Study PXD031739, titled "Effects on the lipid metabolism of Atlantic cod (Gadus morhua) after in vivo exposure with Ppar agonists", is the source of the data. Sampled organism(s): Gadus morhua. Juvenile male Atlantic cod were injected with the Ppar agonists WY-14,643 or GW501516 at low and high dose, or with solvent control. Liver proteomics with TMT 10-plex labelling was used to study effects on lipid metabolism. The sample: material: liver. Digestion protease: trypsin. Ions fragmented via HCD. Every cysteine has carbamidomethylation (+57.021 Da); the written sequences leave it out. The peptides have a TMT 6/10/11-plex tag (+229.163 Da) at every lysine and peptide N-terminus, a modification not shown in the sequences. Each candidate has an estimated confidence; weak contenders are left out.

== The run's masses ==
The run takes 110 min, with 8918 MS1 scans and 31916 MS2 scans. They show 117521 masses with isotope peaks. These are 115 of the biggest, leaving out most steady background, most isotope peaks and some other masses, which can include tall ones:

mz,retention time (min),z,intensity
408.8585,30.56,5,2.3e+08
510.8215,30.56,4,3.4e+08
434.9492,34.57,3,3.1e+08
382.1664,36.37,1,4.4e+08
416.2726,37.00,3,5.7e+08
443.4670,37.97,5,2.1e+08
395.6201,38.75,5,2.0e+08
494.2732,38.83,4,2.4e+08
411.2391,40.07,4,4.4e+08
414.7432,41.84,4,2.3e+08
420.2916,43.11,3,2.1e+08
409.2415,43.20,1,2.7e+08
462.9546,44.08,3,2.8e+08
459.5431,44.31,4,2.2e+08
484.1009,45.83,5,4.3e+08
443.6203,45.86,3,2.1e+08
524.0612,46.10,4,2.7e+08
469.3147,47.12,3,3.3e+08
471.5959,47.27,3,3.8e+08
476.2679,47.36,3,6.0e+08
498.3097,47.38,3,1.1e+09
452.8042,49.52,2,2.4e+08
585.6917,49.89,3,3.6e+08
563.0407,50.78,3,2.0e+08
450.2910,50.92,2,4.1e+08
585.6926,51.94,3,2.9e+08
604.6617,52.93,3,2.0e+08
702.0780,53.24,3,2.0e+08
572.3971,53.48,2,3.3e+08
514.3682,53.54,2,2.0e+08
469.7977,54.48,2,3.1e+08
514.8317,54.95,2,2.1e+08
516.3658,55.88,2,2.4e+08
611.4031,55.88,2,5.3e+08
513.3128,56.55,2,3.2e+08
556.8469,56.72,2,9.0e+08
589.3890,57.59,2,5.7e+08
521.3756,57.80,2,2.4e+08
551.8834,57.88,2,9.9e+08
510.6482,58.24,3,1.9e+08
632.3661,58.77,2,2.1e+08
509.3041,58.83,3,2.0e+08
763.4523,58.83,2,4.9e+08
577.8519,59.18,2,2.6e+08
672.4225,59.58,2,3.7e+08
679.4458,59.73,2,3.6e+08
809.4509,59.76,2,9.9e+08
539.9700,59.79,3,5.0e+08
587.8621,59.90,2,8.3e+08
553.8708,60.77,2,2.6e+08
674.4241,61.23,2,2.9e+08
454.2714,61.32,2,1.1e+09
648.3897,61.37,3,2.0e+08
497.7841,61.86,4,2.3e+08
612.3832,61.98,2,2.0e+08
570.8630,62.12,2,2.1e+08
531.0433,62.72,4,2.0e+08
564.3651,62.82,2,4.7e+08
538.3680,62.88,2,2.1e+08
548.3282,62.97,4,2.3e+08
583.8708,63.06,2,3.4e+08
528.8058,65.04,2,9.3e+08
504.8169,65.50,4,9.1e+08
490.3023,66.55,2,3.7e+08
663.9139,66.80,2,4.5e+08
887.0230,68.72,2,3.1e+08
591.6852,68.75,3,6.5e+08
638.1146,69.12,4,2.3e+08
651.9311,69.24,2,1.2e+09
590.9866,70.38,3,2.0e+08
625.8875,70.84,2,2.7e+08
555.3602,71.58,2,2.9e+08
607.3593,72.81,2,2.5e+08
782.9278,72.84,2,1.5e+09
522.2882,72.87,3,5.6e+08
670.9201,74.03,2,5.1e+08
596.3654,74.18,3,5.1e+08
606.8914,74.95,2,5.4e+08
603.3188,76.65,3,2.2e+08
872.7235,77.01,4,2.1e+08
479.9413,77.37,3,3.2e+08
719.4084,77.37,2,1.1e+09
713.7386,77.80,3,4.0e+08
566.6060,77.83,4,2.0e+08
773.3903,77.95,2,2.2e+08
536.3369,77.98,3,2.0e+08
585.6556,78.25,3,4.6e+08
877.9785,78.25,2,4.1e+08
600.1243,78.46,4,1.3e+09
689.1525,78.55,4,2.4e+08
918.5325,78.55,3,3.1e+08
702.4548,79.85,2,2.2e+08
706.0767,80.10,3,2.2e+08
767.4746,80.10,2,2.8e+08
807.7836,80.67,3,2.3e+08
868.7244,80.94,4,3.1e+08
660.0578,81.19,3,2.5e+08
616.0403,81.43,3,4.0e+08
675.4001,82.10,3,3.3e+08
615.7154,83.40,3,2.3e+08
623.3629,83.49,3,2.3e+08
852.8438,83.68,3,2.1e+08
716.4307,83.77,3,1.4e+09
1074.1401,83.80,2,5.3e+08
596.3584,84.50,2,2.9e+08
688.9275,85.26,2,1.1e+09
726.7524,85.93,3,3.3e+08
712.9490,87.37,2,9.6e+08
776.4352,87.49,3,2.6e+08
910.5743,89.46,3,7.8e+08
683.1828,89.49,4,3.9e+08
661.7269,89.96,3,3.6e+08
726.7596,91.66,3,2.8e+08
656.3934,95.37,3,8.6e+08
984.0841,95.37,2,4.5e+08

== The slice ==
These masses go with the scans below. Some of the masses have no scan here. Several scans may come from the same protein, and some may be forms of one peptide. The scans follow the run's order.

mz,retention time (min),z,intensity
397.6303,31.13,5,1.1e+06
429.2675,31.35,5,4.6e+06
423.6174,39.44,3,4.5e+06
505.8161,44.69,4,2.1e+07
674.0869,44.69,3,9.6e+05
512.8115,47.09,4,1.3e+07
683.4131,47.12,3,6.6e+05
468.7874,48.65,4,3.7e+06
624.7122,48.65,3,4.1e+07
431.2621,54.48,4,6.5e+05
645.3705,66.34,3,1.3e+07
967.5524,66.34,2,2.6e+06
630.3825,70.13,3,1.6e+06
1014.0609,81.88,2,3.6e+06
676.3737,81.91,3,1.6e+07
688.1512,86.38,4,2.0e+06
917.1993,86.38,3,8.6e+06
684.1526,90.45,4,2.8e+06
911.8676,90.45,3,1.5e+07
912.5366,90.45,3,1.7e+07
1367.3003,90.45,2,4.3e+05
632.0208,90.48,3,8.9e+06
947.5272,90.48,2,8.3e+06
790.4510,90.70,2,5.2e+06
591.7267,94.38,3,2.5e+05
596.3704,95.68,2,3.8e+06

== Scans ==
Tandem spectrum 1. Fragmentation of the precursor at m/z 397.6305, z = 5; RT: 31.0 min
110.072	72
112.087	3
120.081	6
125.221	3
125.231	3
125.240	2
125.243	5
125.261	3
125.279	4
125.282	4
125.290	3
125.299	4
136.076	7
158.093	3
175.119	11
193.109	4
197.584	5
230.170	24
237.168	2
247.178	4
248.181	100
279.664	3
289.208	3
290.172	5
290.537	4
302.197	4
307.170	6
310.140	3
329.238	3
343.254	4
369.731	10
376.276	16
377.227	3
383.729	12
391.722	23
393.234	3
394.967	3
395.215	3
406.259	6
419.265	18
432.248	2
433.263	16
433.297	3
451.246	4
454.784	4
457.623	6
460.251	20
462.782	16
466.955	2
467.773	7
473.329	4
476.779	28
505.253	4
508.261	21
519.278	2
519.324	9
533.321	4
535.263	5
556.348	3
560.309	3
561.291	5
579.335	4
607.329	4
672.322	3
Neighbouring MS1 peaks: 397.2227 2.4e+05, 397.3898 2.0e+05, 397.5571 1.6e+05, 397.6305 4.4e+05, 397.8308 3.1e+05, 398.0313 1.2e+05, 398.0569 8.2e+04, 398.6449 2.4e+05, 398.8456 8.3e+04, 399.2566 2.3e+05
First choice: no confident match

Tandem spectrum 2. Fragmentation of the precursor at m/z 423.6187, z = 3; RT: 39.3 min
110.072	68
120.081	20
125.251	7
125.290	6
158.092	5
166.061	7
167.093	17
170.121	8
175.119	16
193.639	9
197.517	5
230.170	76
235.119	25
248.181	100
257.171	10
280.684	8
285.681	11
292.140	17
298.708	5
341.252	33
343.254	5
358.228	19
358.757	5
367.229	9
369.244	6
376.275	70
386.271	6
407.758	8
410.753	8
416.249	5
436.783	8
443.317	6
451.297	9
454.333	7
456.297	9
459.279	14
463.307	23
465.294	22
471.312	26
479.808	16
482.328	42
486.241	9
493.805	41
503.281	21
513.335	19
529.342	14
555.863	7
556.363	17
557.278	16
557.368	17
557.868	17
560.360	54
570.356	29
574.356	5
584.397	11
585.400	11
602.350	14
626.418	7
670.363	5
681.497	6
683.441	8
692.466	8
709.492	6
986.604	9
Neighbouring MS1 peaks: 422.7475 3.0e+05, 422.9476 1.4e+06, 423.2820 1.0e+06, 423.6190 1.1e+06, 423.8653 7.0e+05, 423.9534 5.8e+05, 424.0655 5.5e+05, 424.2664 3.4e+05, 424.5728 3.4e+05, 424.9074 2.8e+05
First choice: RLPLPSK (speculative, 35%); else RIPLPSK (speculative, 35%)
I/L variants: identical fragment masses.
From: TSC complex subunit 1b (tsc1b, A0A8C5ADL4), if the peptide is right
Annotation (first sequence): {"230.170": "cleaved tag", "376.275": "y1", "560.360": "y3", "482.328": "b2-NH3", "463.307": "y2", "193.639": "b1++", "692.466": "b4-NH3", "280.684": "y3++", "386.271": "b1", "681.497": "a4", "709.492": "b4", "298.708": "b3++"}
Probably co-isolated: WSVLASHSR (3+), giving y1 175.119, y4 486.241, b2 503.281, y5 557.278, b3 602.350, y6 670.363

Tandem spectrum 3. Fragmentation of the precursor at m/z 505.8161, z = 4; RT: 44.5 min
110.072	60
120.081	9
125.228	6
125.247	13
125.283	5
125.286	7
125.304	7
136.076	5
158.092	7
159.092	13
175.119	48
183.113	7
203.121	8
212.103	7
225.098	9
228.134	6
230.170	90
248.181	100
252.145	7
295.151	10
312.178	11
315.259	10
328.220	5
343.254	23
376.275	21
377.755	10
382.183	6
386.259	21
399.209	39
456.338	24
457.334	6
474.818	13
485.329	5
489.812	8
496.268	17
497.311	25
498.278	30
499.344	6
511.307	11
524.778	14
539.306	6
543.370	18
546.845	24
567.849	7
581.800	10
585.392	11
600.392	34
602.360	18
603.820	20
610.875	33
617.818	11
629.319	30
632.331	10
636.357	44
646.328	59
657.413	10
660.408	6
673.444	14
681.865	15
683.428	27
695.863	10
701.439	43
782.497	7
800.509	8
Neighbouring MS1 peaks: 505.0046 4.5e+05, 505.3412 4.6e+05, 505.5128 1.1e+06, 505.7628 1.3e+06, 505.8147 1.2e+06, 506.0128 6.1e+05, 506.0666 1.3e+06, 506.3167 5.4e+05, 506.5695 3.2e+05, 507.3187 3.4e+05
First choice: ILSGTVQVKPNIHR (firm, 99%)
From: Flavin-containing monooxygenase (LOC115555723, A0A8C5B5J0)
Annotation: {"230.170": "cleaved tag", "110.072": "imm H", "175.119": "y1", "636.357": "y5", "701.439": "b5", "600.392": "b4", "610.875": "y8++", "683.428": "b5-H2O", "497.311": "y6++", "456.338": "b2", "546.845": "y7++", "343.254": "b1", "543.370": "b3", "602.360": "y8-NH3++", "673.444": "a5", "312.178": "y2", "585.392": "int QVK", "295.151": "y2-NH3", "315.259": "a1", "800.509": "b6", "158.092": "y1-NH3", "782.497": "b6-H2O", "212.103": "int PN", "539.306": "y4", "228.134": "int VQ", "660.408": "y9++", "457.334": "int VK"}

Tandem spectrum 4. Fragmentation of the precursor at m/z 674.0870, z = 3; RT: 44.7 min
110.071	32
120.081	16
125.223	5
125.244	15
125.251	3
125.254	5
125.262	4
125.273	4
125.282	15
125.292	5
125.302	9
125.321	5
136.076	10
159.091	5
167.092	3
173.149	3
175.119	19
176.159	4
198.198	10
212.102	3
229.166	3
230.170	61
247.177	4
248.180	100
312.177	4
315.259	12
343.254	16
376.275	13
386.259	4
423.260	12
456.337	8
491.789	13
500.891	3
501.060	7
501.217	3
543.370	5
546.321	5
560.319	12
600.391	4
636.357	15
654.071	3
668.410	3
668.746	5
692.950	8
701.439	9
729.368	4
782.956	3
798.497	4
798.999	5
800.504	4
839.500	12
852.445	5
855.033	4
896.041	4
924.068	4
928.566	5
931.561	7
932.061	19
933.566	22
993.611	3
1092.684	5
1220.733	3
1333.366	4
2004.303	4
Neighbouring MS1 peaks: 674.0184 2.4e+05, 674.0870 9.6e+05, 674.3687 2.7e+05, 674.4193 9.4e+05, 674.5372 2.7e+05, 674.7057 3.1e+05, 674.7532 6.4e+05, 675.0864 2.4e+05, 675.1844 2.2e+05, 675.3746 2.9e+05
Same neutral mass as scan 3, at another charge and at about the same time. The peaks in common include that scan's b2, b3, b4, b5, b6, y1, y2 and y5.
First choice: ILSGTVQVKPNIHR (firm, 99%)
From: Flavin-containing monooxygenase (LOC115555723, A0A8C5B5J0)
Annotation: {"230.170": "cleaved tag", "110.071": "imm H", "175.119": "y1", "343.254": "b1", "636.357": "y5", "839.500": "y13++", "315.259": "a1", "701.439": "b5", "456.337": "b2", "692.950": "b9++", "798.999": "b11++ 13C", "668.746": "precursor-NH3+++ 13C", "543.370": "b3", "1092.684": "y7", "928.566": "b7", "600.391": "b4", "798.497": "b11++", "800.504": "b6", "312.177": "y2", "855.033": "b12++", "782.956": "y12++", "668.410": "precursor-NH3+++", "993.611": "y6", "1220.733": "y8"}

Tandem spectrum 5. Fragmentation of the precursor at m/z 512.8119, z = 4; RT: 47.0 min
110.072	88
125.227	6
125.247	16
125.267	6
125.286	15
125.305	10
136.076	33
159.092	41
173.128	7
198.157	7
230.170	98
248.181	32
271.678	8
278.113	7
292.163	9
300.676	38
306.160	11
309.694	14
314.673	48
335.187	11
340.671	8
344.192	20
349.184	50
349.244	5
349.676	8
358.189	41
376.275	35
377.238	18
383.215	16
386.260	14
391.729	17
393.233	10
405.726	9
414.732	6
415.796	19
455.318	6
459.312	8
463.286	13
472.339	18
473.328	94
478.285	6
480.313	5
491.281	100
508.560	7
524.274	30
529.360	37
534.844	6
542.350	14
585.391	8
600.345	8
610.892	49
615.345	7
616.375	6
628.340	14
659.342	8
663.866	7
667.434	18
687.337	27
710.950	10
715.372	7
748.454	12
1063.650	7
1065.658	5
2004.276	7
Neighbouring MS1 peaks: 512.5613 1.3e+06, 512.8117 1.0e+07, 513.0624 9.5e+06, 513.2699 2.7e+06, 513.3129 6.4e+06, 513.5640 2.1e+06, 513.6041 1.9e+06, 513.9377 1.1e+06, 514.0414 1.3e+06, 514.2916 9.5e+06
First choice: FNHSLYNLKPK (firm, 99%)
From: Flavin-containing monooxygenase (LOC115555723, A0A8C5B5J0)
Annotation: {"491.281": "b2", "230.170": "cleaved tag", "473.328": "y2", "110.072": "imm H", "349.184": "b4-H2O++", "610.892": "y6++", "314.673": "b3++", "358.189": "b4++", "529.360": "y5++", "376.275": "y1", "136.076": "imm Y", "415.796": "y3++", "472.339": "y4++", "377.238": "b1", "667.434": "y7++", "628.340": "b3", "463.286": "a2", "748.454": "int YNLK", "306.160": "b3-NH3++", "710.950": "y8++", "405.726": "b5-H2O++", "585.391": "int NLK", "349.676": "b4-NH3++", "600.345": "a3", "715.372": "b4", "278.113": "int YN", "508.560": "precursor-NH3++++", "455.318": "y2-H2O", "414.732": "b5++", "349.244": "a1"}

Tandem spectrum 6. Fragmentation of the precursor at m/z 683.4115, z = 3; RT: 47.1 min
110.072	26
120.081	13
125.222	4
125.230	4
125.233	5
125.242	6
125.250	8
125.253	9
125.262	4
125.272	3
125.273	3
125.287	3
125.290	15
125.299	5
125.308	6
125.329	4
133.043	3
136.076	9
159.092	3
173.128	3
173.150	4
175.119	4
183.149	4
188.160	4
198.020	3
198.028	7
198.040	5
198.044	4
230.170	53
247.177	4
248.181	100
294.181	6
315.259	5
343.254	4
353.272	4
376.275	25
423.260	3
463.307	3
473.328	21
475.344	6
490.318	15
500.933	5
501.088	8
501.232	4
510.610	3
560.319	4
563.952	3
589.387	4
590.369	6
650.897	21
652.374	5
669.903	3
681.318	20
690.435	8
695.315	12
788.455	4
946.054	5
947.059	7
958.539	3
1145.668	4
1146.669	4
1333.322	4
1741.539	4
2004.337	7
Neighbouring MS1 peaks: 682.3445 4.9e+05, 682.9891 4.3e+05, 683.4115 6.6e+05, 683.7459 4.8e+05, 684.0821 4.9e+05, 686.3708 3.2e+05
First choice: FNHSLYNLKPK (tentative, 60%)
From: Flavin-containing monooxygenase (LOC115555723, A0A8C5B5J0), if the peptide is right
Annotation: {"230.170": "cleaved tag", "110.072": "imm H", "376.275": "y1", "473.328": "y2", "120.081": "imm F", "136.076": "imm Y", "788.455": "b9++"}

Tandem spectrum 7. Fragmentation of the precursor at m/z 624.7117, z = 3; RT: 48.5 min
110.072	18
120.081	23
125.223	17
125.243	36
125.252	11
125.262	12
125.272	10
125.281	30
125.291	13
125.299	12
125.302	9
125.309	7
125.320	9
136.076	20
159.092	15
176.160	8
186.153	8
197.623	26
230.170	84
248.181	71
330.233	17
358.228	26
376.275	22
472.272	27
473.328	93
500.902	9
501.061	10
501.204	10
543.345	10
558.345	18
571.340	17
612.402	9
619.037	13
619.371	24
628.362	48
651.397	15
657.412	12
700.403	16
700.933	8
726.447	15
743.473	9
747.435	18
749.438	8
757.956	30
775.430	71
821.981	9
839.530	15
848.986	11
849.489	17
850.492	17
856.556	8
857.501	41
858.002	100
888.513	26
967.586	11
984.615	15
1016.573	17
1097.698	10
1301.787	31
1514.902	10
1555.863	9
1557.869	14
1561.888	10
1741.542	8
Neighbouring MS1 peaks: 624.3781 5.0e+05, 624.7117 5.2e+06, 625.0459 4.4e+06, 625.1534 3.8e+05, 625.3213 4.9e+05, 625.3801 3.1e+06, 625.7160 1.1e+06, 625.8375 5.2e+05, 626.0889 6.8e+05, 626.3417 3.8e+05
First choice: QNVGFIQLNRPK (firm, 99%)
From: Enoyl-CoA hydratase, mitochondrial (echs1, A0A8C4Z1G1)
Annotation: {"473.328": "y2", "230.170": "cleaved tag", "775.430": "b5", "628.362": "b4", "1301.787": "y9", "757.956": "y11++", "472.272": "b2", "888.513": "b6", "358.228": "b1", "619.371": "precursor-NH3+++ 13C", "120.081": "imm F", "376.275": "y1", "747.435": "a5", "330.233": "a1", "571.340": "b3", "1016.573": "b7", "700.403": "b10++", "651.397": "y9++", "984.615": "y6", "726.447": "y4-NH3", "839.530": "y5-NH3", "619.037": "precursor-NH3+++", "967.586": "y6-NH3", "543.345": "a3", "1097.698": "y7", "1514.902": "y11", "743.473": "y4", "612.402": "y3-NH3", "700.933": "y10++", "749.438": "y11-NH3++", "856.556": "y5"}

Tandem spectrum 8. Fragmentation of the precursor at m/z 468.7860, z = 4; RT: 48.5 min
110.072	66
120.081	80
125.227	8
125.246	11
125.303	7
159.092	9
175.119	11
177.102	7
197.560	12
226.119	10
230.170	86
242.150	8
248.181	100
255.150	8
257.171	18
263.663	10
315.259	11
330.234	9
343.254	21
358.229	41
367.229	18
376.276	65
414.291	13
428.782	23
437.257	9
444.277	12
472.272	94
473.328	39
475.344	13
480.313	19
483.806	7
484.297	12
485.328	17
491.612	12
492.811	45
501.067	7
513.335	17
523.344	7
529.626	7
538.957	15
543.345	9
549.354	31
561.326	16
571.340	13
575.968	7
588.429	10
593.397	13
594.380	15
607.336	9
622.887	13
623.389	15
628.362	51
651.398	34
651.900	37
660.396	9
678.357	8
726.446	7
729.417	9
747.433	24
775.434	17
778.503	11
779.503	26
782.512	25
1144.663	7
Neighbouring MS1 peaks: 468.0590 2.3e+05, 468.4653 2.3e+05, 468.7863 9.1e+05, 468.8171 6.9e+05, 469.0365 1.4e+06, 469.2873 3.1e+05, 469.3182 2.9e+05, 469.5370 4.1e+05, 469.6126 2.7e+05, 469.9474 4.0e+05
The same neutral mass as scan 7, in a different charge state and at about the same time. Recurring here: that scan's b1, b2, b3, b4, b5, y1, y2 and y9++.
First choice: QNVGFIQLNRPK (firm, 99%)
From: Enoyl-CoA hydratase, mitochondrial (echs1, A0A8C4Z1G1)
Annotation: {"472.272": "b2", "230.170": "cleaved tag", "120.081": "imm F", "376.276": "y1", "628.362": "b4", "492.811": "y6++", "358.229": "b1", "473.328": "y2", "651.900": "y9++ 13C", "651.398": "y9++", "549.354": "y7++", "747.433": "a5", "428.782": "y5++", "775.434": "b5", "623.389": "y8++ 13C", "622.887": "y8++", "571.340": "b3", "484.297": "y6-NH3++", "444.277": "a2", "330.234": "a1", "543.345": "a3", "242.150": "int IQ", "726.446": "y4-NH3"}

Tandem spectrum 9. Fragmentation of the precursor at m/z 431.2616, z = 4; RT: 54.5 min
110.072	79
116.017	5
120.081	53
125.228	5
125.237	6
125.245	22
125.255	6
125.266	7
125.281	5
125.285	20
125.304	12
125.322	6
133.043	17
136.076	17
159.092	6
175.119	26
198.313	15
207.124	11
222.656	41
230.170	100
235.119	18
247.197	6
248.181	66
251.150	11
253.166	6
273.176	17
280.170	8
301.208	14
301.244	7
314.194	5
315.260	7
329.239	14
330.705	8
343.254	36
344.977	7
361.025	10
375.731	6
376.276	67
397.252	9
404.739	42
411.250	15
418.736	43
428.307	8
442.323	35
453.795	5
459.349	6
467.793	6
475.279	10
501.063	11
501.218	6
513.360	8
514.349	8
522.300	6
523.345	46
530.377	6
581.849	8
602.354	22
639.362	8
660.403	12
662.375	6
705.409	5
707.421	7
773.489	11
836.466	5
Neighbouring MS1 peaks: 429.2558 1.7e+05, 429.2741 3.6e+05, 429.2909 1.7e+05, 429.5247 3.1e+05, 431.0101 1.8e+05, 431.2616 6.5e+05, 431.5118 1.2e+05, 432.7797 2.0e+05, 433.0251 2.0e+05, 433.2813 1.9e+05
First choice: LVCPHLLHFK (firm, 99%)
From: Apolipoprotein L (A0A8C4ZCB9)
Annotation: {"230.170": "cleaved tag", "110.072": "imm H", "376.276": "y1", "120.081": "imm F", "523.345": "y2", "418.736": "b5++", "343.254": "b1", "442.323": "b2", "602.354": "b3", "133.043": "imm C(cam)", "660.403": "y3", "773.489": "y4", "475.279": "b6++", "330.705": "y3++", "315.260": "a1", "836.466": "b5"}

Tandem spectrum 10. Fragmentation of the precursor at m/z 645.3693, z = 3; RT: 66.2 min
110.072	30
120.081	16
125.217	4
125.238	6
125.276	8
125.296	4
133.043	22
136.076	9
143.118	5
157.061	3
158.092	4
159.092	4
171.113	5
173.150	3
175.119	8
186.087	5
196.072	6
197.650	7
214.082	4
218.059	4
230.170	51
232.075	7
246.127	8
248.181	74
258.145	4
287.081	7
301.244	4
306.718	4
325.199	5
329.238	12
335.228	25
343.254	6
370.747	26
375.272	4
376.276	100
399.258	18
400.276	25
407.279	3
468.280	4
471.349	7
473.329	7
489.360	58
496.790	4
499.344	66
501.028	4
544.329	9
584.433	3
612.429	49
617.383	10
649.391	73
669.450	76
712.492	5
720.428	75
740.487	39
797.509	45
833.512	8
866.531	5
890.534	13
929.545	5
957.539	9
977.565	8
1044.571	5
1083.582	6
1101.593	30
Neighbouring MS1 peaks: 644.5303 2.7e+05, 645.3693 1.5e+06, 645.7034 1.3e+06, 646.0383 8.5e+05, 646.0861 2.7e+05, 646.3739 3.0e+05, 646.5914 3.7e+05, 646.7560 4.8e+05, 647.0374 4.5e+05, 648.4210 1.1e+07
First choice: VAVIGAGCSGLACIK (firm, 99%)
From: Flavin-containing monooxygenase (LOC115555723, A0A8C5B5J0)
Annotation: {"376.276": "y1", "669.450": "b5", "720.428": "y4", "649.391": "y3", "499.344": "b3", "489.360": "y2", "230.170": "cleaved tag", "612.429": "b4", "797.509": "b7", "740.487": "b6", "1101.593": "b10", "400.276": "b2", "133.043": "imm C(cam)", "890.534": "y6", "329.238": "b1", "957.539": "b8", "977.565": "y7", "833.512": "y5", "232.075": "int AC", "471.349": "a3", "1083.582": "b10-H2O", "1044.571": "b9", "712.492": "a6", "325.199": "y3++", "929.545": "a8", "186.087": "int GAG", "143.118": "int AV-CO", "171.113": "int AV", "301.244": "a1", "258.145": "int SGL", "218.059": "int GC", "584.433": "a4"}

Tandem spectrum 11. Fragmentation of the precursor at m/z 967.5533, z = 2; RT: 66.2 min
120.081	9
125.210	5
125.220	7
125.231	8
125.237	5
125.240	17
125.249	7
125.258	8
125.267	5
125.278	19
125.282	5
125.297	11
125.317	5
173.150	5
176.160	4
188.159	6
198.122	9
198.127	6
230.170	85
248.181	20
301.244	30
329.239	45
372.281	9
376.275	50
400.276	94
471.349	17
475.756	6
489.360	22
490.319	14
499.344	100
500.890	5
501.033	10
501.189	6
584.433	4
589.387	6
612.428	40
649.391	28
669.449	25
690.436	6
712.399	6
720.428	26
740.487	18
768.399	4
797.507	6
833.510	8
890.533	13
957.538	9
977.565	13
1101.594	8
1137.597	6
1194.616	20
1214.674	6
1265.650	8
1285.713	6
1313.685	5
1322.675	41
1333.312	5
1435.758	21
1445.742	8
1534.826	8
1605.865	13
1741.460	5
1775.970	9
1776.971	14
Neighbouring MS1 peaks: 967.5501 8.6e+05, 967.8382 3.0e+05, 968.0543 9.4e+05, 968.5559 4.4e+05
The same neutral mass as scan 10, in a different charge state and at about the same time. Recurring here: that scan's b10, y1, y2, y3, y4, y5, y6 and y7.
First choice: VAVIGAGCSGLACIK (firm, 99%)
From: Flavin-containing monooxygenase (LOC115555723, A0A8C5B5J0)
Annotation: {"499.344": "b3", "400.276": "b2", "230.170": "cleaved tag", "376.275": "y1", "329.239": "b1", "1322.675": "y11", "612.428": "b4", "301.244": "a1", "649.391": "y3", "720.428": "y4", "669.449": "b5", "489.360": "y2", "1435.758": "y12", "1194.616": "y9", "740.487": "b6", "471.349": "a3", "890.533": "y6", "977.565": "y7", "1605.865": "y14", "372.281": "a2", "957.538": "b8", "1101.594": "b10", "1445.742": "b13", "1534.826": "y13", "1265.650": "y10", "833.510": "y5", "1214.674": "b11", "1285.713": "b12", "1137.597": "y8", "797.507": "b7", "584.433": "a4"}

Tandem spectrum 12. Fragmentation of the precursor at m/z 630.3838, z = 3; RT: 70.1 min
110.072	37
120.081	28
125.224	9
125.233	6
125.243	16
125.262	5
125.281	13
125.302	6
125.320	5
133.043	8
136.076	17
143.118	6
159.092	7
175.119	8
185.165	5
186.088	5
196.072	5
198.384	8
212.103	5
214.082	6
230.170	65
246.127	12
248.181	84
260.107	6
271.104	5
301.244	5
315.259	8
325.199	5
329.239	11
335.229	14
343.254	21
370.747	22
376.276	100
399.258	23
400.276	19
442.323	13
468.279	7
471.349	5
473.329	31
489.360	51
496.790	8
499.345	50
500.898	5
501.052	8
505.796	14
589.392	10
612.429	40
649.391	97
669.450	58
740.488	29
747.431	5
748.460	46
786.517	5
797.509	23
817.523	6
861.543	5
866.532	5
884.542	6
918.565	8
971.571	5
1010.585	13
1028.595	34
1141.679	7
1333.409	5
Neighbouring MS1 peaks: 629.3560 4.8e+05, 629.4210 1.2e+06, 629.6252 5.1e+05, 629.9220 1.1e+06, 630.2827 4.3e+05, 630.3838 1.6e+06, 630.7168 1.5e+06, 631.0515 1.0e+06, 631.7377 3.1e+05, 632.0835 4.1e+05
First choice: VAVIGAGSSGLVCIK (firm, 99%)
From: a variant or close relative of Flavin-containing monooxygenase (LOC115555723, A0A8C5B5J0)
Annotation: {"376.276": "y1", "649.391": "y3", "230.170": "cleaved tag", "669.450": "b5", "489.360": "y2", "499.345": "b3", "748.460": "y4", "612.429": "b4", "1028.595": "b10", "740.488": "b6", "797.509": "b7", "400.276": "b2", "1010.585": "b10-H2O", "329.239": "b1", "133.043": "imm C(cam)", "918.565": "y6", "1141.679": "b11", "884.542": "b8", "260.107": "int VC", "325.199": "y3++", "186.088": "int GAG", "971.571": "b9", "471.349": "a3", "866.532": "b8-H2O", "861.543": "y5", "301.244": "a1"}

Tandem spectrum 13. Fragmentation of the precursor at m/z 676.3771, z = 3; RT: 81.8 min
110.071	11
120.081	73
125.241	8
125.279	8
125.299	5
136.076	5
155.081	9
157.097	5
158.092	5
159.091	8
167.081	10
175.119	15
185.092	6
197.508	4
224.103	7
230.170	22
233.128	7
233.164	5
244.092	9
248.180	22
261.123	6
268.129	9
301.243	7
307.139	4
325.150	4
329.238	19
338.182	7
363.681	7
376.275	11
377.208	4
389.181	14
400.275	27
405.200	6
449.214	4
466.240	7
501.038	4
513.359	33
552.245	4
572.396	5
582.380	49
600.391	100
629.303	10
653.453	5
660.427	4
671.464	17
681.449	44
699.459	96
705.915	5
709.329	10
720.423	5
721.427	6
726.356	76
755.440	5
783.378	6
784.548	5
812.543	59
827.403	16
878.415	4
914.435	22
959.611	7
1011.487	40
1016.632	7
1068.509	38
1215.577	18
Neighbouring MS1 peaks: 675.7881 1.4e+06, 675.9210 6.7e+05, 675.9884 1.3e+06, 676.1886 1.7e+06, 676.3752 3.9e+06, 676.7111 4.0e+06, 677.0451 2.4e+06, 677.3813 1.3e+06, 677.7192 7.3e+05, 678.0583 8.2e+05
First choice: VALSVLFGPSTPYQYR (firm, 99%)
From: Flavin-containing monooxygenase (LOC115555723, A0A8C5B5J0)
Annotation: {"600.391": "b4", "699.459": "b5", "726.356": "y5", "120.081": "imm F", "812.543": "b6", "582.380": "b4-H2O", "681.449": "b5-H2O", "1011.487": "y8", "1068.509": "y9", "513.359": "b3", "400.275": "b2", "230.170": "cleaved tag", "914.435": "y7", "329.238": "b1", "1215.577": "y10", "671.464": "a5", "827.403": "y6", "175.119": "y1", "389.181": "int PYQ", "629.303": "y4", "709.329": "y5-NH3", "167.081": "int PS-H2O", "155.081": "int GP", "1016.632": "b8", "338.182": "y2", "233.128": "int PY-CO", "301.243": "a1", "363.681": "y5++", "466.240": "y3", "959.611": "b7", "261.123": "int PY", "185.092": "int PS", "405.200": "y6-H2O++", "157.097": "int PS-CO", "136.076": "imm Y", "158.092": "y1-NH3", "784.548": "a6", "572.396": "a4", "552.245": "int PYQY", "449.214": "y3-NH3"}

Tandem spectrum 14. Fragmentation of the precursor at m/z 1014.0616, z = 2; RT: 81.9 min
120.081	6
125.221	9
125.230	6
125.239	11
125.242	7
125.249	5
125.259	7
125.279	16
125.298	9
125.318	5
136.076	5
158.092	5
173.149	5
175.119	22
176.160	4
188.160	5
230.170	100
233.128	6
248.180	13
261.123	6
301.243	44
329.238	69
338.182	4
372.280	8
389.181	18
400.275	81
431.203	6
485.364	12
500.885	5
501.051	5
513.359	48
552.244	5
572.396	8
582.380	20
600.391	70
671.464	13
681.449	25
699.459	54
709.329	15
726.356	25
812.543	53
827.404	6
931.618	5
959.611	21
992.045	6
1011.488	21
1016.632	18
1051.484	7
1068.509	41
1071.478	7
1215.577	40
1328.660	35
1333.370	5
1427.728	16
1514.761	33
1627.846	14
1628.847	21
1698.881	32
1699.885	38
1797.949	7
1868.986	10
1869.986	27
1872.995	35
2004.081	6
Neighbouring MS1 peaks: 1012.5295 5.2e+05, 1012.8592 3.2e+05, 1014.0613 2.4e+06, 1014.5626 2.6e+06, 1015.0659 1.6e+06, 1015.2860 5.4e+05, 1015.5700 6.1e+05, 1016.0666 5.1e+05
Same neutral mass as scan 13, in a different charge state and at about the same time. The peaks in common include that scan's b8, y1, y2, y5, y6, y8, y9 and y10.
First choice: VALSVLFGPSTPYQYR (firm, 99%)
From: Flavin-containing monooxygenase (LOC115555723, A0A8C5B5J0)
Annotation: {"230.170": "cleaved tag", "400.275": "b2", "600.391": "b4", "329.238": "b1", "699.459": "b5", "812.543": "b6", "513.359": "b3", "301.243": "a1", "1068.509": "y9", "1215.577": "y10", "1699.885": "y15 13C", "1328.660": "y11", "1514.761": "y13", "1698.881": "y15", "681.449": "b5-H2O", "726.356": "y5", "175.119": "y1", "1628.847": "y14 13C", "1011.488": "y8", "959.611": "b7", "582.380": "b4-H2O", "389.181": "int PYQ", "1016.632": "b8", "1427.728": "y12", "709.329": "y5-NH3", "1627.846": "y14", "671.464": "a5", "485.364": "a3", "572.396": "a4", "372.280": "a2", "1051.484": "y9-NH3", "827.404": "y6", "261.123": "int PY", "120.081": "imm F", "233.128": "int PY-CO", "136.076": "imm Y", "158.092": "y1-NH3", "552.244": "int PYQY", "931.618": "a7", "338.182": "y2"}

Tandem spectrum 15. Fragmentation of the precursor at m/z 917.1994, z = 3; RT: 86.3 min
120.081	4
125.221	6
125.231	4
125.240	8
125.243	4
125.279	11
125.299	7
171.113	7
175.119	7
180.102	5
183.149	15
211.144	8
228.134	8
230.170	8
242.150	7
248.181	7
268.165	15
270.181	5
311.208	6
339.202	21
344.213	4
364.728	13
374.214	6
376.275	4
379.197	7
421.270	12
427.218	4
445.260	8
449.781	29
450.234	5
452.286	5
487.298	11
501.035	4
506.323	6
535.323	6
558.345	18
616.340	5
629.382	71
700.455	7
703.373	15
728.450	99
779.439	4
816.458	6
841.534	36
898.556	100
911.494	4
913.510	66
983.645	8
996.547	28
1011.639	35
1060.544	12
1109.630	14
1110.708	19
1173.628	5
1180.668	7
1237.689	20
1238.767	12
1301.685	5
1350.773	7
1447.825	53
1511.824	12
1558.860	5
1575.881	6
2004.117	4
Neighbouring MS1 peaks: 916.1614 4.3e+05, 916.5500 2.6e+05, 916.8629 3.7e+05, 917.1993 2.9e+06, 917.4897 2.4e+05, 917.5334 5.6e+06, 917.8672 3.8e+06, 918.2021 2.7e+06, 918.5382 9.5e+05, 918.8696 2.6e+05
First choice: NTLAVIGLVQPLGAIM[Oxidation]PISEIQAR (firm, 99%)
From: Flavin-containing monooxygenase (LOC115555723, A0A8C5B5J0)
Annotation: {"898.556": "b7", "728.450": "b5", "629.382": "b4", "913.510": "y8", "1447.825": "y14-CH4SO", "841.534": "b6", "1011.639": "b8", "996.547": "y9-CH4SO", "339.202": "int QPL", "1237.689": "y12-CH4SO", "1110.708": "b9", "558.345": "b3", "268.165": "int PLG", "183.149": "int PL-CO", "703.373": "y6", "1109.630": "y10-CH4SO", "1511.824": "y14", "1060.544": "y9", "1238.767": "b10", "487.298": "y4", "445.260": "b2", "211.144": "int PL", "228.134": "int VQ", "230.170": "cleaved tag", "983.645": "a8", "1180.668": "y11-CH4SO", "171.113": "int AV", "700.455": "a5", "1350.773": "y13-CH4SO", "175.119": "y1", "242.150": "int IQ", "1575.881": "y15-CH4SO", "816.458": "y7", "374.214": "y3", "1301.685": "y12", "1173.628": "y10", "270.181": "int VIG", "616.340": "y5", "452.286": "int PLGAI", "2004.117": "y19-H2O", "344.213": "b1", "427.218": "int PISE"}

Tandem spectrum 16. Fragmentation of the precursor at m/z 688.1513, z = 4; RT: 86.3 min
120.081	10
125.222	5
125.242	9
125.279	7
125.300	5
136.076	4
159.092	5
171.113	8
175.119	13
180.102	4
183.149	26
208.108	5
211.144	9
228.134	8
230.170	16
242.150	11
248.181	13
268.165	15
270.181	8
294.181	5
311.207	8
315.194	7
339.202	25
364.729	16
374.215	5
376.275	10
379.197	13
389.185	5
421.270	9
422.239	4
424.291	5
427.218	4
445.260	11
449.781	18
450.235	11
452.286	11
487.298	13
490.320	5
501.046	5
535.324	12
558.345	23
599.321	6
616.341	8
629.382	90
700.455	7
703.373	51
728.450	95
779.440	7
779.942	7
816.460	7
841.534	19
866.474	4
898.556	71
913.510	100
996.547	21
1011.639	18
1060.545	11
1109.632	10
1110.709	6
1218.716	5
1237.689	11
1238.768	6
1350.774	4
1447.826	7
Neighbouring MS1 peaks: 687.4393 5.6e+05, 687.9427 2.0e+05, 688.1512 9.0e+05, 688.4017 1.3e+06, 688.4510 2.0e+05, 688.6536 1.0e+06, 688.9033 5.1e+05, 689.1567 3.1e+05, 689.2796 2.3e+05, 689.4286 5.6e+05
The same neutral mass as scan 15, at another charge and at about the same time. The peaks in common include that scan's y1, y3, y4, y5, y6, y7, y8 and y9.
First choice: NTLAVIGLVQPLGAIM[Oxidation]PISEIQAR (firm, 99%)
From: Flavin-containing monooxygenase (LOC115555723, A0A8C5B5J0)
Annotation: {"913.510": "y8", "728.450": "b5", "629.382": "b4", "898.556": "b7", "703.373": "y6", "183.149": "int PL-CO", "339.202": "int QPL", "558.345": "b3", "996.547": "y9-CH4SO", "841.534": "b6", "1011.639": "b8", "230.170": "cleaved tag", "268.165": "int PLG", "487.298": "y4", "175.119": "y1", "242.150": "int IQ", "452.286": "int PLGAI", "445.260": "b2", "1237.689": "y12-CH4SO", "1060.545": "y9", "1109.632": "y10-CH4SO", "211.144": "int PL", "228.134": "int VQ", "171.113": "int AV", "616.341": "y5", "270.181": "int VIG", "700.455": "a5", "816.460": "y7", "1447.826": "y14-CH4SO", "1110.709": "b9", "1238.768": "b10", "599.321": "int PLGAIM[Oxidation]", "374.215": "y3", "389.185": "int GAIM[Oxidation]", "1350.774": "y13-CH4SO", "427.218": "int PISE"}

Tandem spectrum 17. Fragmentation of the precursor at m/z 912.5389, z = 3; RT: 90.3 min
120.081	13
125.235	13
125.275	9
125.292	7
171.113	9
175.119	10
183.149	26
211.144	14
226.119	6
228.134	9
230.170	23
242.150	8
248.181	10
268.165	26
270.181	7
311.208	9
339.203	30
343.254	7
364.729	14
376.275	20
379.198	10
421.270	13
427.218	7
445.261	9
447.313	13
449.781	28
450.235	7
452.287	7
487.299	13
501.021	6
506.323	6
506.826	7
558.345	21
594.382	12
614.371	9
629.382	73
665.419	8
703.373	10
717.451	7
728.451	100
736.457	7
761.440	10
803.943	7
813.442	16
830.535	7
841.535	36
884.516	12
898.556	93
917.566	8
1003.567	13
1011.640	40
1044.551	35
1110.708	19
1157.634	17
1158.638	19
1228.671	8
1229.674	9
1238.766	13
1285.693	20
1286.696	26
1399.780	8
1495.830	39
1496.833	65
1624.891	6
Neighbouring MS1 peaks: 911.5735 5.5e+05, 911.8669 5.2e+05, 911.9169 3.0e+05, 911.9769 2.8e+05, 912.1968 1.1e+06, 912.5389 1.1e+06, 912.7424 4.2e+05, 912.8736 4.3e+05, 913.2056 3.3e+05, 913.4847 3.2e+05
First choice: NTLAVIGLVQPLGAIMPISEIQAR picked at isotope +2 (firm, 99%)
From: Flavin-containing monooxygenase (LOC115555723, A0A8C5B5J0)
Annotation: {"728.451": "b5", "898.556": "b7", "629.382": "b4", "1496.833": "y14 13C", "1011.640": "b8", "1495.830": "y14", "841.535": "b6", "1044.551": "y9", "339.203": "int QPL", "268.165": "int PLG", "183.149": "int PL-CO", "1286.696": "y12 13C", "230.170": "cleaved tag", "558.345": "b3", "1285.693": "y12", "1158.638": "y10 13C", "1110.708": "b9", "1157.634": "y10", "211.144": "int PL", "1238.766": "b10", "487.299": "y4", "175.119": "y1", "703.373": "y6", "228.134": "int VQ", "445.261": "b2", "1229.674": "y11 13C", "171.113": "int AV", "242.150": "int IQ", "1228.671": "y11", "452.287": "int PLGAI", "270.181": "int VIG", "427.218": "int PISE", "226.119": "int QP"}

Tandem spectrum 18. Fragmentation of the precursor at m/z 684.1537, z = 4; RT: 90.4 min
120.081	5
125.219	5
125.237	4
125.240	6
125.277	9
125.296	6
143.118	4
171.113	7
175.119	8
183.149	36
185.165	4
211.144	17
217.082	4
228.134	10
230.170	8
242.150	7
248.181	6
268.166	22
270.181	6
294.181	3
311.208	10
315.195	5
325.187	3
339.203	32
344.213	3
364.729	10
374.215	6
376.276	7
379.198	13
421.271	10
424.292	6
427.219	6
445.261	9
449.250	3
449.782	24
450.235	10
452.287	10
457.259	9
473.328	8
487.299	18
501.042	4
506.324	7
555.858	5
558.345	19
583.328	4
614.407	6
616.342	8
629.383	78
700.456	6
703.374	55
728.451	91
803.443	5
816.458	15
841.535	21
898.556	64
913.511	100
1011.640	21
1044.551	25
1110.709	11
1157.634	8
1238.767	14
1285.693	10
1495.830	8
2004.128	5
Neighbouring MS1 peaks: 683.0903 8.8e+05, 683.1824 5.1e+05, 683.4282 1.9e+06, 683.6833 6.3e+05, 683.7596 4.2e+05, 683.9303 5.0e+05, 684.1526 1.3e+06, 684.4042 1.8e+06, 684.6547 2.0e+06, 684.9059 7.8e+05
Relative to scan 16, the neutral mass is about 15.99 Da lighter. Recurring here: that scan's b10, y1, y3, y4, y5, y6, y7 and y8. Moved by the same mass: that scan's y9 to 1044.551.
First choice: NTLAVIGLVQPLGAIMPISEIQAR (firm, 99%)
From: Flavin-containing monooxygenase (LOC115555723, A0A8C5B5J0)
Annotation: {"913.511": "y8", "728.451": "b5", "629.383": "b4", "898.556": "b7", "703.374": "y6", "183.149": "int PL-CO", "339.203": "int QPL", "1044.551": "y9", "268.166": "int PLG", "841.535": "b6", "1011.640": "b8", "558.345": "b3", "487.299": "y4", "211.144": "int PL", "816.458": "y7", "1238.767": "b10", "1110.709": "b9", "1285.693": "y12", "452.287": "int PLGAI", "228.134": "int VQ", "445.261": "b2", "457.259": "y8++", "1157.634": "y10", "230.170": "cleaved tag", "1495.830": "y14", "616.342": "y5", "175.119": "y1", "242.150": "int IQ", "171.113": "int AV", "700.456": "a5", "427.219": "int PISE", "270.181": "int VIG", "374.215": "y3", "803.443": "y15-H2O++", "217.082": "int SE", "583.328": "int PLGAIM", "143.118": "int AV-CO", "325.187": "int VQP", "344.213": "b1"}

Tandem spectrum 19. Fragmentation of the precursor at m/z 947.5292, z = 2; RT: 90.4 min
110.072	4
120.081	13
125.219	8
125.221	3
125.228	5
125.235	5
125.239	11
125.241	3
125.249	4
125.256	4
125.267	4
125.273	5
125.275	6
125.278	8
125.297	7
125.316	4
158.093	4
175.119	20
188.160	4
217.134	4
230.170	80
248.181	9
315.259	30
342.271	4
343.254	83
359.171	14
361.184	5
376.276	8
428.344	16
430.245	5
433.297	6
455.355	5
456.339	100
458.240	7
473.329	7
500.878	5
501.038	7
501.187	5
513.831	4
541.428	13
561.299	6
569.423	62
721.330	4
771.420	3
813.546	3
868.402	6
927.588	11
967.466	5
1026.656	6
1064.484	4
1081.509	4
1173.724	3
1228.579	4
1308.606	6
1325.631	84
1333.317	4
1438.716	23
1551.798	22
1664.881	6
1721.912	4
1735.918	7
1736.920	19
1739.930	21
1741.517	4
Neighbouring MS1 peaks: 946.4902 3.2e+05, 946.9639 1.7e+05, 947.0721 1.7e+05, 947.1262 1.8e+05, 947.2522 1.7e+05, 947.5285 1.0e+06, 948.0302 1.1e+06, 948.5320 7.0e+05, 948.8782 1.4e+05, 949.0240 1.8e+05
First choice: LLLPFNVFCSLGER (firm, 99%)
From: Flavin-containing monooxygenase (LOC115555723, A0A8C5B5J0)
Annotation: {"456.339": "b2", "1325.631": "y11", "343.254": "b1", "230.170": "cleaved tag", "569.423": "b3", "315.259": "a1", "1438.716": "y12", "1551.798": "y13", "175.119": "y1", "428.344": "a2", "359.171": "int PFN", "541.428": "a3", "120.081": "imm F", "927.588": "b6", "458.240": "int PFNV", "1026.656": "b7", "1308.606": "y11-NH3", "868.402": "y7", "561.299": "y5", "967.466": "y8", "361.184": "y3", "721.330": "y6", "1228.579": "y10", "158.093": "y1-NH3", "1081.509": "y9", "1064.484": "y9-NH3", "813.546": "b5", "1173.724": "b8"}

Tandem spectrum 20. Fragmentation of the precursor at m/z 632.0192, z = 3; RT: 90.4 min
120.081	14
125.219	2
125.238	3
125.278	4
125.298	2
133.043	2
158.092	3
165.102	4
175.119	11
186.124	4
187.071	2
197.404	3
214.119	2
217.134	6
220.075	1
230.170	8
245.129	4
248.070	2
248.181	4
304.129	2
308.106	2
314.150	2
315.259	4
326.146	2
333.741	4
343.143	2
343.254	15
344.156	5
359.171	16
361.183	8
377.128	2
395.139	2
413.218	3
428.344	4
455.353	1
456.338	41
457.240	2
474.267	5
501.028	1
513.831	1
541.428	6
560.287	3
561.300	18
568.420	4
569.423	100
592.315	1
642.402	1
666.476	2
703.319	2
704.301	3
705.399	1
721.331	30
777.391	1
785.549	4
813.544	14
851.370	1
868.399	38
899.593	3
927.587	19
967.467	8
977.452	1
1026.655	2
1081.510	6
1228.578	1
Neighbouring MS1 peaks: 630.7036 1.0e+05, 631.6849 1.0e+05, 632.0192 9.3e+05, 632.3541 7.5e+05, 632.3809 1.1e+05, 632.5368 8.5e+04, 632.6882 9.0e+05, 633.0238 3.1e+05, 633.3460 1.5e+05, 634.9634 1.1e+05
Same neutral mass as scan 19, in a different charge state and at about the same time. The peaks in common include scan 19's y1, y3, y5, y6, y7, y8, y9 and y10.
First choice: LLLPFNVFCSLGER (firm, 99%)
From: Flavin-containing monooxygenase (LOC115555723, A0A8C5B5J0)
Annotation: {"569.423": "b3", "456.338": "b2", "868.399": "y7", "721.331": "y6", "927.587": "b6", "561.300": "y5", "359.171": "int PFN", "343.254": "b1", "813.544": "b5", "120.081": "imm F", "175.119": "y1", "361.183": "y3", "230.170": "cleaved tag", "967.467": "y8", "1081.510": "y9", "217.134": "int PF-CO", "541.428": "a3", "474.267": "y4", "344.156": "y3-NH3", "785.549": "a5", "245.129": "int PF", "186.124": "int NV-CO", "428.344": "a2", "315.259": "a1", "899.593": "a6", "704.301": "y6-NH3", "158.092": "y1-NH3", "133.043": "imm C(cam)", "308.106": "int FC", "1026.655": "b7", "666.476": "b4", "187.071": "int GE", "395.139": "int FCS", "248.070": "int CS", "214.119": "int NV", "457.240": "y4-NH3", "703.319": "y6-H2O", "377.128": "int FCS-H2O", "1228.578": "y10", "851.370": "y7-NH3", "220.075": "int CS-CO"}

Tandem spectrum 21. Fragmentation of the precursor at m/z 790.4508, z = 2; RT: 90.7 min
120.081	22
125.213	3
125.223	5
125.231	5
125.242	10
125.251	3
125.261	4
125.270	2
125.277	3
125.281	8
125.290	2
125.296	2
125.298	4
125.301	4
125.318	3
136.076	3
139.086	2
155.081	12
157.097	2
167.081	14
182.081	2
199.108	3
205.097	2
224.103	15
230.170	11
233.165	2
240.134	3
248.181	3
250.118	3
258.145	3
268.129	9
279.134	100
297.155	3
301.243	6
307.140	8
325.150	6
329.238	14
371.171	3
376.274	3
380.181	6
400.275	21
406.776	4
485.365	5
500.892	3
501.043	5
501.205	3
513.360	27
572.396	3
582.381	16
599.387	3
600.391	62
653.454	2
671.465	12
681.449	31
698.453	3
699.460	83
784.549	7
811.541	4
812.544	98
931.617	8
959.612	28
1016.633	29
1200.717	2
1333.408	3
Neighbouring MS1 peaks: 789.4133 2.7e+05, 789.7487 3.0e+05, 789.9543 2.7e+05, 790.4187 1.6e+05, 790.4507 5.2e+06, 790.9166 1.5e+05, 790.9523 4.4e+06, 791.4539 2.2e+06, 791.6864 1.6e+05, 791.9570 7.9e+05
Compared with scan 14, this peptide measures about 447.22 Da lighter. Recurring here: scan 14's b1, b2, b3, b4, b5, b6, b7 and b8. Shifted by that mass: that scan's y5 to 279.134 (y2 here), y6 to 380.181 (y3 here).
First choice: VALSVLFGPSTPY (firm, 99%)
From: Flavin-containing monooxygenase (LOC115555723, A0A8C5B5J0)
Annotation: {"279.134": "y2", "812.544": "b6", "699.460": "b5", "600.391": "b4", "681.449": "b5-H2O", "1016.633": "b8", "959.612": "b7", "513.360": "b3", "120.081": "imm F", "400.275": "b2", "582.381": "b4-H2O", "329.238": "b1", "155.081": "int GP", "671.465": "a5", "230.170": "cleaved tag", "931.617": "a7", "784.549": "a6", "380.181": "y3", "301.243": "a1", "485.365": "a3", "199.108": "int TP", "572.396": "a4", "136.076": "imm Y", "182.081": "y1", "1200.717": "b10", "205.097": "int FG"}

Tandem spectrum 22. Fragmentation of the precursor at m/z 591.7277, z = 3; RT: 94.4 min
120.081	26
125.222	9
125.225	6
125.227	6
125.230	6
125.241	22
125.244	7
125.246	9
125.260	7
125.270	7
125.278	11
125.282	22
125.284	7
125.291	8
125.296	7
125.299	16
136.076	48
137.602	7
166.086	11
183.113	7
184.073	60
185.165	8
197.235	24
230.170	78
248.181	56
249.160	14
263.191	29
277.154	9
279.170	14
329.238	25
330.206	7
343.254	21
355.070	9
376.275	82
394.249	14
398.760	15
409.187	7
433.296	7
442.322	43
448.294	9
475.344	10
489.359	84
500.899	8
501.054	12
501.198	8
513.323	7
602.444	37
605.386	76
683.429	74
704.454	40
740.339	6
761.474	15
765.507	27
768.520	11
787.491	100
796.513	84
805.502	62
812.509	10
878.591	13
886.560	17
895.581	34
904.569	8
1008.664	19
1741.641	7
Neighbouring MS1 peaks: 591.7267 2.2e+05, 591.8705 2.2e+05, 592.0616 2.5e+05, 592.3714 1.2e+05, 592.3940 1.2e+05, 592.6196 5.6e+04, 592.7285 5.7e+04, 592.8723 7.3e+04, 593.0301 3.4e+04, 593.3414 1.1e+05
First choice: VPSLGLVLYLLK (firm, 99%)
From: Nucleoporin 205 (nup205, A0A8C5FGL5)
Annotation: {"796.513": "b6", "489.359": "y2", "376.275": "y1", "230.170": "cleaved tag", "683.429": "b5", "136.076": "imm Y", "602.444": "y3", "895.581": "b7", "765.507": "y4", "329.238": "b1", "1008.664": "b8", "878.591": "y5", "768.520": "a6", "513.323": "b3"}

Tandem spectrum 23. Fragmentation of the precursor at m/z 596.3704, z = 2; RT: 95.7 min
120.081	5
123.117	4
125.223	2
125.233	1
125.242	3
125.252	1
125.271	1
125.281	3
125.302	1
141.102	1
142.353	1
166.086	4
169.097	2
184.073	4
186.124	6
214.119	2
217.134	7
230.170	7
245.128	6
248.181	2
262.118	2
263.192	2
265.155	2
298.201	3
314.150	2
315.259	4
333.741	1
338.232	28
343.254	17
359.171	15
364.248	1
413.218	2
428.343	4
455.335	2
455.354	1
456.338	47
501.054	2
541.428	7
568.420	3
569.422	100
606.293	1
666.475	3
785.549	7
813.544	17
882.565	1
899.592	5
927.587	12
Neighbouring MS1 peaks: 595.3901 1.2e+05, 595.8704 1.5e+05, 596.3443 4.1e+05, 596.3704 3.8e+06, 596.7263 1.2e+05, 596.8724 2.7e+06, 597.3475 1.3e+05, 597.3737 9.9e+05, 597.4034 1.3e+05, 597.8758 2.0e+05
Compared with scan 20, this peptide measures about 702.31 Da lighter. The peaks in common include that scan's b1, b2, b3, b4, b5 and b6. Shifted by that mass: scan 20's y7 to 166.086 (y1 here), y8 to 265.155 (y2 here).
First choice: LLLPFNVF (firm, 99%)
From: Flavin-containing monooxygenase (LOC115555723, A0A8C5B5J0)
Annotation: {"569.422": "b3", "456.338": "b2", "813.544": "b5", "343.254": "b1", "359.171": "int PFN", "927.587": "b6", "541.428": "a3", "230.170": "cleaved tag", "217.134": "int PF-CO", "785.549": "a5", "186.124": "int NV-CO", "245.128": "int PF", "120.081": "imm F", "899.592": "a6", "315.259": "a1", "428.343": "a2", "166.086": "y1", "666.475": "b4", "265.155": "y2", "214.119": "int NV", "262.118": "int FN", "606.293": "y5-NH3"}

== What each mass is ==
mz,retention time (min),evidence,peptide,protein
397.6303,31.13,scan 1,unlabelled,-
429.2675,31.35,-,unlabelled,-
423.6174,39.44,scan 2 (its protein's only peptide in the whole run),RLPLPSK (only a guess),"tsc1b, if the peptide is right (rests on one peptide)"
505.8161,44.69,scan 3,ILSGTVQVKPNIHR,Flavin-containing monooxygenase (A0A8C5B5J0)
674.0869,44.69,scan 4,ILSGTVQVKPNIHR,Flavin-containing monooxygenase (A0A8C5B5J0)
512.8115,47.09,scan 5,FNHSLYNLKPK,Flavin-containing monooxygenase (A0A8C5B5J0)
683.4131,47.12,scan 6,FNHSLYNLKPK (uncertain),"Flavin-containing monooxygenase (A0A8C5B5J0), if the peptide is right"
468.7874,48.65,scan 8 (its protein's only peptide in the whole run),QNVGFIQLNRPK,echs1 (rests on one peptide)
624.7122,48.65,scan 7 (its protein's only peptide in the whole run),QNVGFIQLNRPK,echs1 (rests on one peptide)
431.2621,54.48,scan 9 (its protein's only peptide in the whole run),LVCPHLLHFK,Apolipoprotein L (A0A8C4ZCB9) (rests on one peptide)
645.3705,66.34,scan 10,VAVIGAGCSGLACIK,Flavin-containing monooxygenase (A0A8C5B5J0)
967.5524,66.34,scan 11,VAVIGAGCSGLACIK,Flavin-containing monooxygenase (A0A8C5B5J0)
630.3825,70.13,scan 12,VAVIGAGSSGLVCIK,a variant or close relative of Flavin-containing monooxygenase (A0A8C5B5J0)
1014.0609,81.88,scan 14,VALSVLFGPSTPYQYR,Flavin-containing monooxygenase (A0A8C5B5J0)
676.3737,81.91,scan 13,VALSVLFGPSTPYQYR,Flavin-containing monooxygenase (A0A8C5B5J0)
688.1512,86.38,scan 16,NTLAVIGLVQPLGAIM[Oxidation]PISEIQAR,Flavin-containing monooxygenase (A0A8C5B5J0)
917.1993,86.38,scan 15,NTLAVIGLVQPLGAIM[Oxidation]PISEIQAR,Flavin-containing monooxygenase (A0A8C5B5J0)
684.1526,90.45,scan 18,NTLAVIGLVQPLGAIMPISEIQAR,Flavin-containing monooxygenase (A0A8C5B5J0)
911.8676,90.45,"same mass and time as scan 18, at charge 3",NTLAVIGLVQPLGAIMPISEIQAR,Flavin-containing monooxygenase (A0A8C5B5J0)
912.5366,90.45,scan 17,NTLAVIGLVQPLGAIMPISEIQAR picked at isotope +2,Flavin-containing monooxygenase (A0A8C5B5J0)
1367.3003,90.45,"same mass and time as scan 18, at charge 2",NTLAVIGLVQPLGAIMPISEIQAR,Flavin-containing monooxygenase (A0A8C5B5J0)
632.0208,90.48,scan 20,LLLPFNVFCSLGER,Flavin-containing monooxygenase (A0A8C5B5J0)
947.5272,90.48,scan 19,LLLPFNVFCSLGER,Flavin-containing monooxygenase (A0A8C5B5J0)
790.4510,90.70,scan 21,VALSVLFGPSTPY,Flavin-containing monooxygenase (A0A8C5B5J0)
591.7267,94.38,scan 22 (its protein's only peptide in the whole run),VPSLGLVLYLLK,nup205 (rests on one peptide)
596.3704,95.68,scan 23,LLLPFNVF,Flavin-containing monooxygenase (A0A8C5B5J0)

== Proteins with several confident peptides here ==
- Scans 3, 4, 5, 10, 11, 12, 13, 14, 15, 16, 17, 18, 19, 20, 21 and 23: 9 peptides of Flavin-containing monooxygenase (LOC115555723, A0A8C5B5J0) or of its close relatives. Scan 6 may belong here too.